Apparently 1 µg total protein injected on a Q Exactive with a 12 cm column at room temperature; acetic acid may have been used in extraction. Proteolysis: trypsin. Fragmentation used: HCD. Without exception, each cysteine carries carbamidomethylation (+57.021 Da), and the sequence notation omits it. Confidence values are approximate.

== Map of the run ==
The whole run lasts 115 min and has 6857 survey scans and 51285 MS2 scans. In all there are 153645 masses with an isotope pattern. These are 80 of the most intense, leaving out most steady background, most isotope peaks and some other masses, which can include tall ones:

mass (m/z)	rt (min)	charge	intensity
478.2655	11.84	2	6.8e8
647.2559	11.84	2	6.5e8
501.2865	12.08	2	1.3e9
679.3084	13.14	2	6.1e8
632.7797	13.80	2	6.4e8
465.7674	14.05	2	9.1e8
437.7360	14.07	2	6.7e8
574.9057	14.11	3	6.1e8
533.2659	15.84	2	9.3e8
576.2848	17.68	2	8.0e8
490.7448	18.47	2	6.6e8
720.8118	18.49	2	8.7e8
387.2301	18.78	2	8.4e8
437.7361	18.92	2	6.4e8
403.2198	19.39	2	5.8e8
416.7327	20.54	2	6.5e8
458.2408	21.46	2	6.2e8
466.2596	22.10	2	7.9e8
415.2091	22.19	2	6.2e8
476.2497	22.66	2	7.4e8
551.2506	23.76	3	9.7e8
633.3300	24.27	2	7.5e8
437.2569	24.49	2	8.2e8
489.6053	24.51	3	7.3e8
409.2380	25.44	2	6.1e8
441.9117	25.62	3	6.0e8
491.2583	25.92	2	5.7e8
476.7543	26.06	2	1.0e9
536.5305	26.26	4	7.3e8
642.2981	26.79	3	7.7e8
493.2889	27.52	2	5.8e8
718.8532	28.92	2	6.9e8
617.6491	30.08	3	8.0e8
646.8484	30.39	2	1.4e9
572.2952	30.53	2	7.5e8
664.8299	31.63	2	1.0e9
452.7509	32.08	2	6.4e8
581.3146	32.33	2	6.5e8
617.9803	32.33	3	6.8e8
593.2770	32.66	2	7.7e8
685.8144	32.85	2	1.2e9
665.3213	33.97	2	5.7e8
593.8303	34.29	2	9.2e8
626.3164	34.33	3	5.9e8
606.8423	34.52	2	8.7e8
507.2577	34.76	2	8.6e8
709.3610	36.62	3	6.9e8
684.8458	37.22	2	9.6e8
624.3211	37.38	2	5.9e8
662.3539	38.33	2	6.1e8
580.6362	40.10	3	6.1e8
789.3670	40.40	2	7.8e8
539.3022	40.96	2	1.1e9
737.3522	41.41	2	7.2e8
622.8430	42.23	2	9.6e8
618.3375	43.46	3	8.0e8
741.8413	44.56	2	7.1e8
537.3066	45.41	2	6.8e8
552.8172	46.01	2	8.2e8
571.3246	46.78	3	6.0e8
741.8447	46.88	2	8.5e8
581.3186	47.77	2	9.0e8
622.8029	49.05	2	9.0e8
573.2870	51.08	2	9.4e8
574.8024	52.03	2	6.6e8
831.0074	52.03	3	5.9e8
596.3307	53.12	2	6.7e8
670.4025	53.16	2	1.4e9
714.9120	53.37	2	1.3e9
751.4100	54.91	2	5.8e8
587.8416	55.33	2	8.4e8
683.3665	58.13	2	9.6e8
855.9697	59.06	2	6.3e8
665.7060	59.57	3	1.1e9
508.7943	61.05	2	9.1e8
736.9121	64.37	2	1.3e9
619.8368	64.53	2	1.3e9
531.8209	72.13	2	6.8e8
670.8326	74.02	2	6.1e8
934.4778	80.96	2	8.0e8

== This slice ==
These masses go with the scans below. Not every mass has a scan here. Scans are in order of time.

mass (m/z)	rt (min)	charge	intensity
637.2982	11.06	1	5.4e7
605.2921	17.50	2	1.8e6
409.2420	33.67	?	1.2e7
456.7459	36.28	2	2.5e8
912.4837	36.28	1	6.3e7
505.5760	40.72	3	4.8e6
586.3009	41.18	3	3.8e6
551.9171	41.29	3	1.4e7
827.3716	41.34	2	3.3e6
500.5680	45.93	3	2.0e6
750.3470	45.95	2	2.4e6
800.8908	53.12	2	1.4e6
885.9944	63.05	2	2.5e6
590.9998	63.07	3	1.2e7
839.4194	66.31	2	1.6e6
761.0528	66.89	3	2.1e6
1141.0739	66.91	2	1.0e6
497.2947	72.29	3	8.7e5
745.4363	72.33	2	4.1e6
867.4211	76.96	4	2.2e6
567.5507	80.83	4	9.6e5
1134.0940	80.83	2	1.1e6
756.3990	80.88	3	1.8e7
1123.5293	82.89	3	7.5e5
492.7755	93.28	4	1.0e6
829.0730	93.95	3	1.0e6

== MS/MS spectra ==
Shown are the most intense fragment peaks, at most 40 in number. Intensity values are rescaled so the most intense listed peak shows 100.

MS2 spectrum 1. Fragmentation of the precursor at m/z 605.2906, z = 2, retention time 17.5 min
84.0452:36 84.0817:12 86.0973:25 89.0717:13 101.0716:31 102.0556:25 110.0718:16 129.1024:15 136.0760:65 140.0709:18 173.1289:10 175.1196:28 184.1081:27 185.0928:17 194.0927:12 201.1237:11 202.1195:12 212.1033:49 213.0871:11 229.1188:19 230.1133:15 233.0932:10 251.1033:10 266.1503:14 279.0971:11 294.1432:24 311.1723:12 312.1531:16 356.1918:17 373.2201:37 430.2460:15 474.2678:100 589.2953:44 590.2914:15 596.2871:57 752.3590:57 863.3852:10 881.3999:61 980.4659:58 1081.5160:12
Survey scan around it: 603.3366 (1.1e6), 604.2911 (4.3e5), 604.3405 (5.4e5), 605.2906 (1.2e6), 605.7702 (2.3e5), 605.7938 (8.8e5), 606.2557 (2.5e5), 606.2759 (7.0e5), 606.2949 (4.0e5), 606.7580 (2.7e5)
Peptide: QTVEYDTPTR
ID confidence: very high
What each peak is:
ion	m/z
y1+	175.1196
y3+	373.2201
y4+	474.2678
y5+	589.2953
y6+	752.3590
y7+	881.3999
y8+	980.4659
y9+	1081.5160
b2+	230.1133
y3-NH3+	356.1918
y7-H2O+	863.3852
b2-H2O+	212.1033
b2-NH3+	213.0871
b3-H2O+	311.1723
b3-NH3+	312.1531
a1+	101.0716
a2+	202.1195
p-H2O++	596.2871
int TV-CO	173.1289
int TV	201.1237
int VE	229.1188
int YD-CO	251.1033
int YD	279.0971
immonium E-H2O	84.0452
immonium E	102.0556
immonium Y	136.0760

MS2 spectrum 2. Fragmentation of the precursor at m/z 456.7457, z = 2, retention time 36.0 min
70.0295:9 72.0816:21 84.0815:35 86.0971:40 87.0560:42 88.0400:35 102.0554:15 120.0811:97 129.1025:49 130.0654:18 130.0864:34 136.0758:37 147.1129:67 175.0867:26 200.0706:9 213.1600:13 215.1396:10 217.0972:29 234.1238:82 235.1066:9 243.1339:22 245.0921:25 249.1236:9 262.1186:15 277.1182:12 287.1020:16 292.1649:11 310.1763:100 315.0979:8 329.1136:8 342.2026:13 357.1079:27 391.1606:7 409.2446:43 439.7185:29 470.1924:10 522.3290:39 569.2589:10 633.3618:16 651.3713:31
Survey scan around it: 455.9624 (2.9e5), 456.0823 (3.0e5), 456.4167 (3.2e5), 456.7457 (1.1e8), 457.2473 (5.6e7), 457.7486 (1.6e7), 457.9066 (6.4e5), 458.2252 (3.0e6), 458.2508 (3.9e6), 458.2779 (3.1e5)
Peptide: NFEIVYK
ID confidence: very high
What each peak is:
ion	m/z
y1+	147.1129
y2+	310.1763
y3+	409.2446
y4+	522.3290
y5+	651.3713
b2+	262.1186
b3+	391.1606
y1-H2O+	129.1025
y1-NH3+	130.0864
y2-H2O+	292.1649
y5-H2O+	633.3618
b2-NH3+	245.0921
a1+	87.0560
a2+	234.1238
int IV	213.1600
int EI-CO	215.1396
int EI	243.1339
int FE-CO	249.1236
int FE	277.1182
int EIV	342.2026
immonium V	72.0816
immonium K-NH3	84.0815
immonium L/I	86.0971
immonium E	102.0554
immonium F	120.0811
immonium Y	136.0758

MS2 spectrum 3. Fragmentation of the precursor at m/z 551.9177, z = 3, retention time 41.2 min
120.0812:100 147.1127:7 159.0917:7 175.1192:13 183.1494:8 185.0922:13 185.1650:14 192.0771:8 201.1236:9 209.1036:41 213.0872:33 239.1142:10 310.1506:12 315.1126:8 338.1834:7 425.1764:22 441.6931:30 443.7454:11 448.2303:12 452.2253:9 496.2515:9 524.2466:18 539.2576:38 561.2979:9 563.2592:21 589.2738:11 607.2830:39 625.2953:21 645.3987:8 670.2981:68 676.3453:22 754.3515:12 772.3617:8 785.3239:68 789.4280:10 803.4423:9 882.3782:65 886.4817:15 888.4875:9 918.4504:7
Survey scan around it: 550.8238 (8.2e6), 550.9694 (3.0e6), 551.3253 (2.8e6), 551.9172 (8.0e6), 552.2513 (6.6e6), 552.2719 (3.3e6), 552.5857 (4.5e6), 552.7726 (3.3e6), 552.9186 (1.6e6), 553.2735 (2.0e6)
Peptide: AHTDVTFPDMSNYR
ID confidence: very high
What each peak is:
ion	m/z
y1+	175.1192
y2+	338.1834
y3+	452.2253
y4+	539.2576
y5+	670.2981
y6+	785.3239
y7+	882.3782
y7++	441.6931
b2+	209.1036
b3+	310.1506
b4+	425.1764
b5+	524.2466
b6+	625.2953
b7+	772.3617
b6-H2O+	607.2830
b7-H2O+	754.3515
a5+	496.2515
int PD-CO	185.0922
int VT	201.1236
int PD	213.0872
int HT	239.1142
immonium F	120.0812

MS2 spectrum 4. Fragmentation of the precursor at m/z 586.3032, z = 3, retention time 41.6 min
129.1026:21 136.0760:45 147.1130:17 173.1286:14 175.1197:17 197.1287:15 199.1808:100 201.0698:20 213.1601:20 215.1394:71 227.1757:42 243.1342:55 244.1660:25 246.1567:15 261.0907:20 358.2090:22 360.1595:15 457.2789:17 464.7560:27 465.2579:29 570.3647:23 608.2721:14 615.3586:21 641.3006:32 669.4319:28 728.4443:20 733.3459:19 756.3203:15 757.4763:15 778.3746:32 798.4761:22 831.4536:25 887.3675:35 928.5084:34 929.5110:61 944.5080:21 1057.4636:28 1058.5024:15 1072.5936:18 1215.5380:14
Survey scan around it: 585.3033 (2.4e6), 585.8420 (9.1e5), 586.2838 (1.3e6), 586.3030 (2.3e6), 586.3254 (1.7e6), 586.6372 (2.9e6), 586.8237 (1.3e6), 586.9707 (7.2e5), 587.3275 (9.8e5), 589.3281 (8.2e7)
Peptide: LILTTSAGIMDHEEAR
ID confidence: very high
What each peak is:
ion	m/z
y1+	175.1197
y2+	246.1567
y5+	641.3006
y6+	756.3203
y7+	887.3675
y9+	1057.4636
y11+	1215.5380
y11++	608.2721
b2+	227.1757
a2+	199.1808
int IMD	360.1595

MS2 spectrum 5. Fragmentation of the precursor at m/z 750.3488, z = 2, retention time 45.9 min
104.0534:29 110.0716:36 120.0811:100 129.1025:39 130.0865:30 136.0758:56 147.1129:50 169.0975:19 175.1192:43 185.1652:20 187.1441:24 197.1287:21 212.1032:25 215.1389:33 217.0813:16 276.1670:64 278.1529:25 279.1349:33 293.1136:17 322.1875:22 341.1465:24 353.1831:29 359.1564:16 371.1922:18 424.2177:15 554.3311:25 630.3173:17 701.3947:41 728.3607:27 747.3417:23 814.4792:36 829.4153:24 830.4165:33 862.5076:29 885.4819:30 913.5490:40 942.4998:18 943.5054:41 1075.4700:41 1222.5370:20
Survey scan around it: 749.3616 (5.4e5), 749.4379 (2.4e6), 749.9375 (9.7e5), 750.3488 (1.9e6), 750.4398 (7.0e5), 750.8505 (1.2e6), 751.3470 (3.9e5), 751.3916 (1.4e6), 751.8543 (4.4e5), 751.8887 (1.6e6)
Peptide: RVEEVDMSEFMK
ID confidence: high
What each peak is:
ion	m/z
y1+	147.1129
y2+	278.1529
b6+	728.3607
b9+	1075.4700
b10+	1222.5370
y1-H2O+	129.1025
y1-NH3+	130.0865
immonium M	104.0534
immonium F	120.0811
Probably mixed in: ELQALLAQAPADTR (2+), giving y1+ 175.1192, y2+ 276.1670, b3+ 371.1922, y6+ 630.3173, y8+ 829.4153, y9+ 942.4998

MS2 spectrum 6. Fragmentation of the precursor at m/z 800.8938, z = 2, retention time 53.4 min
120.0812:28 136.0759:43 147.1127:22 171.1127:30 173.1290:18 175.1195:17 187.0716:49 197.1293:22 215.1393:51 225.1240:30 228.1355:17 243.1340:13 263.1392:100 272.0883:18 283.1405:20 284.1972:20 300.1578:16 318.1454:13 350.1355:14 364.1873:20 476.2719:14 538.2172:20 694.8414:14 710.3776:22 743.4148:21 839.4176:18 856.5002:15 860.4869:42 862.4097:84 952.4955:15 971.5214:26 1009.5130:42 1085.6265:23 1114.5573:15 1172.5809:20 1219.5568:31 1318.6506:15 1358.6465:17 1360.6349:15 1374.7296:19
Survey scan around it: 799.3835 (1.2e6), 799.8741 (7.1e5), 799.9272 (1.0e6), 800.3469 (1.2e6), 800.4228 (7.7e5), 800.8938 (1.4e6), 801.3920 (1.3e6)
Peptide: ELGEYGLEAYTEVK
ID confidence: very high
What each peak is:
ion	m/z
y1+	147.1127
y4+	476.2719
y6+	710.3776
y7+	839.4176
y8+	952.4955
y9+	1009.5130
y10+	1172.5809
y12+	1358.6465
b2+	243.1340
b3+	300.1578
b2-H2O+	225.1240
a2+	215.1393
int GEY	350.1355
immonium Y	136.0759

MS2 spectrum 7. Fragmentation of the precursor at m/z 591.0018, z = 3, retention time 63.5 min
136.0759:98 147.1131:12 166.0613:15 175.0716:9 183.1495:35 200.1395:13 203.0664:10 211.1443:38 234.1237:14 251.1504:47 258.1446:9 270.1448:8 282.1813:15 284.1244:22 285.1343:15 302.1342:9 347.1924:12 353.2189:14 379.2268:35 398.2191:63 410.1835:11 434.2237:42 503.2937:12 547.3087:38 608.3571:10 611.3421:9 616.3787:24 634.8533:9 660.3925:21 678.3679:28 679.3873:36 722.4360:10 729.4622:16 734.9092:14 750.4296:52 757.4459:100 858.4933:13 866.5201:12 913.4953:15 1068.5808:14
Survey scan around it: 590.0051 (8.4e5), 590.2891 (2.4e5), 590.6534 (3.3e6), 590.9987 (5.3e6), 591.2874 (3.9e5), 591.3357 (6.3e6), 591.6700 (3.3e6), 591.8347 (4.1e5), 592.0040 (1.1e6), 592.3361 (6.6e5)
Peptide: IHFPLAAYTPLISAEK
ID confidence: very high
What each peak is:
ion	m/z
y1+	147.1131
y3+	347.1924
y4+	434.2237
y5+	547.3087
y6+	660.3925
y7+	757.4459
y7++	379.2268
y8+	858.4933
b2+	251.1504
b3+	398.2191
b5+	608.3571
b6+	679.3873
b7+	750.4296
b8+	913.4953
y2-H2O+	258.1446
a7+	722.4360
int PL-CO	183.1495
int PL	211.1443
int PLA	282.1813
int HF	285.1343
int PLAA	353.2189
int PLISAE	611.3421
immonium Y	136.0759

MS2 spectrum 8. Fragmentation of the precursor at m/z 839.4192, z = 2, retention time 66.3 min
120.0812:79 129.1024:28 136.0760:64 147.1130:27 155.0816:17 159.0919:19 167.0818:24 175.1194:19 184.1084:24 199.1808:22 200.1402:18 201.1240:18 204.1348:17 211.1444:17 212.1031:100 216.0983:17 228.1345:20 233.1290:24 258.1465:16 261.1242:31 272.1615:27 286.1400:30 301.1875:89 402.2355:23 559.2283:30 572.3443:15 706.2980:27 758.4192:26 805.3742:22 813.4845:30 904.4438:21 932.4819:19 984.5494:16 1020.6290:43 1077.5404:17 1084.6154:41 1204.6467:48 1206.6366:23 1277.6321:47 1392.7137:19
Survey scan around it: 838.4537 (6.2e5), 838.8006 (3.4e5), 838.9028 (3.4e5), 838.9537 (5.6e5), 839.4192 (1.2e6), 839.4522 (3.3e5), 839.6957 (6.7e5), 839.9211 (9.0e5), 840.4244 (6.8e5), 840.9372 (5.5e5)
Peptide: TGIEPYLVVFHDCK
ID confidence: very high
What each peak is:
ion	m/z
y1+	147.1130
y4+	559.2283
y5+	706.2980
y6+	805.3742
y7+	904.4438
y10+	1277.6321
b3+	272.1615
y1-H2O+	129.1024
int PYLVV	572.3443
immonium F	120.0812
immonium Y	136.0760

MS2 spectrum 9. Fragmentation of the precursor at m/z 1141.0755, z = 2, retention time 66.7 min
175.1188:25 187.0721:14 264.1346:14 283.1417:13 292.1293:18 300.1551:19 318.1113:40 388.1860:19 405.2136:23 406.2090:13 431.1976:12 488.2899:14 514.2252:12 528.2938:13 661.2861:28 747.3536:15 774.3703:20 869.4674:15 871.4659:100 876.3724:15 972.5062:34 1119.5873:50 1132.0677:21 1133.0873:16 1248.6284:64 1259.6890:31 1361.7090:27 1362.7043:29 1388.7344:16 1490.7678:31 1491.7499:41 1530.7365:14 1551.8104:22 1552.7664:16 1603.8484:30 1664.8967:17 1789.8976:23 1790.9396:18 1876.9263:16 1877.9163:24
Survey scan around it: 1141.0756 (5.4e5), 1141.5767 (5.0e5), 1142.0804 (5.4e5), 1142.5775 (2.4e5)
Peptide: QYLSGELELEFTPQGTLAER
ID confidence: very high
What each peak is:
ion	m/z
y1+	175.1188
y4+	488.2899
y8+	871.4659
y9+	972.5062
y10+	1119.5873
y11+	1248.6284
y12+	1361.7090
y13+	1490.7678
y14+	1603.8484
y16+	1789.8976
y17+	1876.9263
b2+	292.1293
b3+	405.2136
b3-NH3+	388.1860
b6-NH3+	661.2861
b7-NH3+	774.3703
a2+	264.1346
p-H2O++	1132.0677
int GE	187.0721
int PQG	283.1417
int GEL	300.1551
y12+ isotope	1362.7043
y17+ isotope	1877.9163

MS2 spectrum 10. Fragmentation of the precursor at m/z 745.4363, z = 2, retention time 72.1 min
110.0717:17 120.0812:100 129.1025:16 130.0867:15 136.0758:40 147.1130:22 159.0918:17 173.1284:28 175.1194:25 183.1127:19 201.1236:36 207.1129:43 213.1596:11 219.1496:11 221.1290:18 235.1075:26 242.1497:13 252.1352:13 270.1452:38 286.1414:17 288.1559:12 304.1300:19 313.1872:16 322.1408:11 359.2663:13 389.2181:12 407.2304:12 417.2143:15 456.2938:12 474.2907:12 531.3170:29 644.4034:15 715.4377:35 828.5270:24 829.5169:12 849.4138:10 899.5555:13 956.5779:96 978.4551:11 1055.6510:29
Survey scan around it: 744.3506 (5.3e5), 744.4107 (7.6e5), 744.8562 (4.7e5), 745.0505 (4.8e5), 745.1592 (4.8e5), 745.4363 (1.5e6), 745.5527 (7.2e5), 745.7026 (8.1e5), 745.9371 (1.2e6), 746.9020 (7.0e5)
Peptide: LSSFVGAIAIGDLVK
ID confidence: very high
What each peak is:
ion	m/z
y1+	147.1130
y3+	359.2663
y4+	474.2907
y5+	531.3170
y6+	644.4034
y7+	715.4377
y8+	828.5270
y9+	899.5555
y10+	956.5779
y11+	1055.6510
b2+	201.1236
b3+	288.1559
y1-H2O+	129.1025
y1-NH3+	130.0867
b2-H2O+	183.1127
b3-H2O+	270.1452
b4-H2O+	417.2143
a2+	173.1284
int SF-CO	207.1129
int LV	213.1596
int SF	235.1075
int GAI	242.1497
int IGD	286.1414
int SSF-H2O	304.1300
int GAIA	313.1872
int SSF	322.1408
immonium F	120.0812

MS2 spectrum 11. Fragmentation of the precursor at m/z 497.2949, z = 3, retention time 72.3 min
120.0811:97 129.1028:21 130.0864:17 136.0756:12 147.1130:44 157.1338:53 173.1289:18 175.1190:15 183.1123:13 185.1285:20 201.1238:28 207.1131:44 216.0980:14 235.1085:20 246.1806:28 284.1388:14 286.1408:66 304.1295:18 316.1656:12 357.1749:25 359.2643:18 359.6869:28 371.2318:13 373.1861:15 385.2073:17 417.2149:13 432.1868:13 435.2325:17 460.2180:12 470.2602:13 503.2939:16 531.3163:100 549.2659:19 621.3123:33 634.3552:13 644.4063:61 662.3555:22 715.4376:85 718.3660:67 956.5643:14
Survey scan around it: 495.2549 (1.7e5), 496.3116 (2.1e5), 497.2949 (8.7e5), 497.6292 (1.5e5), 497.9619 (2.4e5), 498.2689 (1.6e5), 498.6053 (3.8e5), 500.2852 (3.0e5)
The same neutral mass as scan 10, at another charge and at about the same time. The peaks in common include that scan's b2+, y1+, y3+, y5+, y6+, y7+ and y10+.
Peptide: LSSFVGAIAIGDLVK
ID confidence: very high
What each peak is:
ion	m/z
y1+	147.1130
y2+	246.1806
y3+	359.2643
y5+	531.3163
y6+	644.4063
y7+	715.4376
y10+	956.5643
b2+	201.1238
b4+	435.2325
b7+	662.3555
y1-H2O+	129.1028
y1-NH3+	130.0864
b2-H2O+	183.1123
b4-H2O+	417.2149
a2+	173.1289
a7+	634.3552
int AI-CO	157.1338
int AI	185.1285
int SF-CO	207.1131
int SF	235.1085
int IGD	286.1408
int AIGD	357.1749
int GDLV	385.2073
immonium F	120.0811

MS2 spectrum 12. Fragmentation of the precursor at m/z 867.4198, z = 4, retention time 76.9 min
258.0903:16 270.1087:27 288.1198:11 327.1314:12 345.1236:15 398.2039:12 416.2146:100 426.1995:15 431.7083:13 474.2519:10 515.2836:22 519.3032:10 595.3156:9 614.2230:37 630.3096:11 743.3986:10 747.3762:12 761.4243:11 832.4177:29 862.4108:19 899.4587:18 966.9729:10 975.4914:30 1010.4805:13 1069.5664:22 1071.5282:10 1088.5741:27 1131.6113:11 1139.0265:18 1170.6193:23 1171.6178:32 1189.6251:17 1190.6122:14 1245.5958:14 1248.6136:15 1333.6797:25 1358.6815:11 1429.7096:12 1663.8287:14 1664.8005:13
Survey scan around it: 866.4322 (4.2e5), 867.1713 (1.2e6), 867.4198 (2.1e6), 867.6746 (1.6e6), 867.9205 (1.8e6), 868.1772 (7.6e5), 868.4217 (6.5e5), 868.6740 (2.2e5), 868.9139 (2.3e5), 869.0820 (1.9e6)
Peptide: DPNVIAHDLLTPCSPGDPHAIAMNWLDVPGDK at M+1
ID confidence: very high
What each peak is:
ion	m/z
y4+	416.2146
y5+	515.2836
y6+	630.3096
y7+	743.3986
y11+	1245.5958
y12+	1358.6815
y13+	1429.7096
y15+	1663.8287
y15++	832.4177
y18++	966.9729
y19++	1010.4805
y21++	1139.0265
b3+	327.1314
b4+	426.1995
b7+	747.3762
b8+	862.4108
b8++	431.7083
b9+	975.4914
b10+	1088.5741
b11+	1189.6251
b11++	595.3156
y4-H2O+	398.2039
b11-H2O+	1171.6178
int PC	258.0903
int PGD	270.1087
int PCS	345.1236
int PCSPGD	614.2230

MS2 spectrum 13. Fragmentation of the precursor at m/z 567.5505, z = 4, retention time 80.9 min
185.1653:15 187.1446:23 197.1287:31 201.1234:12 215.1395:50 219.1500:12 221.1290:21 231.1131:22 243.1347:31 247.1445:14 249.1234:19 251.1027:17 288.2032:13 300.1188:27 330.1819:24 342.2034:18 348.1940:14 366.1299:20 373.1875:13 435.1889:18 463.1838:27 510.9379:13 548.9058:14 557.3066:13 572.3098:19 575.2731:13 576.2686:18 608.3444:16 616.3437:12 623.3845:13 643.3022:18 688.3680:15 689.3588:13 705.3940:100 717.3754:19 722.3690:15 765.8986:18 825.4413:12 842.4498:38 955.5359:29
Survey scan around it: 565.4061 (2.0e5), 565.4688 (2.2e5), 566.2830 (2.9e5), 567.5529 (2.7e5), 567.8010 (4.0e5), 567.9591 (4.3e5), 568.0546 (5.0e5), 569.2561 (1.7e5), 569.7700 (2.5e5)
Peptide: EIVFTFPSDYILHPFQSVK
ID confidence: very high
What each peak is:
ion	m/z
y5+	608.3444
y6+	705.3940
y7+	842.4498
y8+	955.5359
y10++	616.3437
y12++	717.3754
y13++	765.8986
y13+++	510.9379
b2+	243.1347
b3+	342.2034
y6-NH3+	688.3680
b5-H2O+	572.3098
a2+	215.1395
int VF-CO	219.1500
int FT-CO	221.1290
int FT-H2O	231.1131
int VF	247.1445
int FT	249.1234
int PSD	300.1188
int VFT-H2O	330.1819
int VFT	348.1940
int SDY	366.1299
int PFQ	373.1875
int PSDY	463.1838
int PSDYI	576.2686

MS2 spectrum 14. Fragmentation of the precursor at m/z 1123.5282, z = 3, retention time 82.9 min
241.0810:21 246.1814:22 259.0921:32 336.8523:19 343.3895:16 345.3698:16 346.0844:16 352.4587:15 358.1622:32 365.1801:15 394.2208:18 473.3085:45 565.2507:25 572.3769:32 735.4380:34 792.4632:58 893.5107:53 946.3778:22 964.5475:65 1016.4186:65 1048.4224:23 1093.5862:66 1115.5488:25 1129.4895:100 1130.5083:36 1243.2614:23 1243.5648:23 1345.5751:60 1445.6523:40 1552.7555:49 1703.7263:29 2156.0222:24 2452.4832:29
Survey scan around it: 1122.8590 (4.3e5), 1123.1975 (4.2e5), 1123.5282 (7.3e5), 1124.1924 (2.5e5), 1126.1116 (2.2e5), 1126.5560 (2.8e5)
Peptide: VPCPTCTEALSEVEEIDDDIEATGYVQVVK at M+2
ID confidence: high
What each peak is:
ion	m/z
y2+	246.1814
y4+	473.3085
y5+	572.3769
y6+	735.4380
y7+	792.4632
y8+	893.5107
y9+	964.5475
y10+	1093.5862
b9+	1016.4186
b12+	1345.5751
int EE-H2O	241.0810
int EE	259.0921
int EVE	358.1622

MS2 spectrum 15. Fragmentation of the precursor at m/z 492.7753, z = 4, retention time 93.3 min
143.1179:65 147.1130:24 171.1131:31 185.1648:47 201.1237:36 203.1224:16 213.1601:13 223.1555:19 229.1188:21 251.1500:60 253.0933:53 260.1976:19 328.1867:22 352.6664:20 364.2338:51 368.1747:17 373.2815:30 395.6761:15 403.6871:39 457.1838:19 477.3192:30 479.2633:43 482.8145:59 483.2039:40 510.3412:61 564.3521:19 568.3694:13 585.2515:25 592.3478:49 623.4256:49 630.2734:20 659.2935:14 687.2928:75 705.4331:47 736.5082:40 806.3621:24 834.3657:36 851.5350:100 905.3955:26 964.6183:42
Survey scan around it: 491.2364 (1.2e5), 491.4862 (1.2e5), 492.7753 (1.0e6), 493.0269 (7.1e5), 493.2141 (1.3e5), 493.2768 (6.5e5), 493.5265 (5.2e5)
Peptide: MVHDFGFAVLDILHLLK
ID confidence: very high
What each peak is:
ion	m/z
y1+	147.1130
y2+	260.1976
y3+	373.2815
y4+	510.3412
y5+	623.4256
y6+	736.5082
y7+	851.5350
y8+	964.6183
y8++	482.8145
b3+	368.1747
b4+	483.2039
b5+	630.2734
b6+	687.2928
b7+	834.3657
b8+	905.3955
a2+	203.1224
a6+	659.2935
a7+	806.3621
int AV-CO	143.1179
int AV	171.1131
int VL-CO	185.1648
int LD-CO	201.1237
int VL	213.1601
int LH-CO	223.1555
int LD	229.1188
int LH	251.1500
int HD	253.0933
int VLD	328.1867
int ILH	364.2338
int HDFG	457.1838
int ILHL	477.3192
int DILH	479.2633

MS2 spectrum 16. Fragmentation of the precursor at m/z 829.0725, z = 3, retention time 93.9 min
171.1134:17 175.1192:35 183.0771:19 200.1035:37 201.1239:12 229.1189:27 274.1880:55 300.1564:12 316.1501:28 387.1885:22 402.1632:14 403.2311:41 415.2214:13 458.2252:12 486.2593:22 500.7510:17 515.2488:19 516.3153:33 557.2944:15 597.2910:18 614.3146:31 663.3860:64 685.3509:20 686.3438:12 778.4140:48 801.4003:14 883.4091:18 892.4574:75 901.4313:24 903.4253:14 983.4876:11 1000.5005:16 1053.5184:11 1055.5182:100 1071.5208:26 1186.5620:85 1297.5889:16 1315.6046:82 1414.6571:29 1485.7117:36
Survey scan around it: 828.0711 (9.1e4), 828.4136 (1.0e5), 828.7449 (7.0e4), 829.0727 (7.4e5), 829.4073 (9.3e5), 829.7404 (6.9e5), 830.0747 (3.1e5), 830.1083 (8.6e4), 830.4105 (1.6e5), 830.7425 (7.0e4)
Peptide: AQSDLVASEVAVEMYNDFLEVR
ID confidence: very high
What each peak is:
ion	m/z
y1+	175.1192
y2+	274.1880
y3+	403.2311
y4+	516.3153
y5+	663.3860
y6+	778.4140
y7+	892.4574
y8+	1055.5182
y9+	1186.5620
y10+	1315.6046
y11+	1414.6571
y12+	1485.7117
b2+	200.1035
b4+	402.1632
b5+	515.2488
b6+	614.3146
b7+	685.3509
b9+	901.4313
b10+	1000.5005
b11+	1071.5208
y10-H2O+	1297.5889
b2-NH3+	183.0771
b6-NH3+	597.2910
b9-H2O+	883.4091
b11-H2O+	1053.5184
int VA	171.1134
int DL-CO	201.1239
int DL	229.1189
int EVA	300.1564
int SDL	316.1501
int VASE	387.1885
int SDLV	415.2214

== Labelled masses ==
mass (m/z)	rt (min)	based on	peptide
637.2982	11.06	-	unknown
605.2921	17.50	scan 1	QTVEYDTPTR
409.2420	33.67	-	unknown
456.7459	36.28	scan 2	NFEIVYK
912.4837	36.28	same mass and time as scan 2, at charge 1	NFEIVYK
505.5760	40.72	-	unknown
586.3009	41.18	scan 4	LILTTSAGIMDHEEAR
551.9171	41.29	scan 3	AHTDVTFPDMSNYR
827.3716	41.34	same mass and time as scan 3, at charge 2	AHTDVTFPDMSNYR
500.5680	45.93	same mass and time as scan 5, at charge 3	RVEEVDMSEFMK
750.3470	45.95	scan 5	RVEEVDMSEFMK
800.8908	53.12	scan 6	ELGEYGLEAYTEVK
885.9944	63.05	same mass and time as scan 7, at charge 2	IHFPLAAYTPLISAEK
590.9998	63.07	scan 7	IHFPLAAYTPLISAEK
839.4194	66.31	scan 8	TGIEPYLVVFHDCK
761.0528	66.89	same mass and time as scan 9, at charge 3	QYLSGELELEFTPQGTLAER
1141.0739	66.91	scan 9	QYLSGELELEFTPQGTLAER
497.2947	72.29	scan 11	LSSFVGAIAIGDLVK
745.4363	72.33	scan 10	LSSFVGAIAIGDLVK
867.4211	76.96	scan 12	DPNVIAHDLLTPCSPGDPHAIAMNWLDVPGDK at M+1
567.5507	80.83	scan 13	EIVFTFPSDYILHPFQSVK
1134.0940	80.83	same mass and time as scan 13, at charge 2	EIVFTFPSDYILHPFQSVK
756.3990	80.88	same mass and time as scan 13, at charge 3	EIVFTFPSDYILHPFQSVK
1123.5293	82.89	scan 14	VPCPTCTEALSEVEEIDDDIEATGYVQVVK at M+2
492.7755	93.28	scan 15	MVHDFGFAVLDILHLLK
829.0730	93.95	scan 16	AQSDLVASEVAVEMYNDFLEVR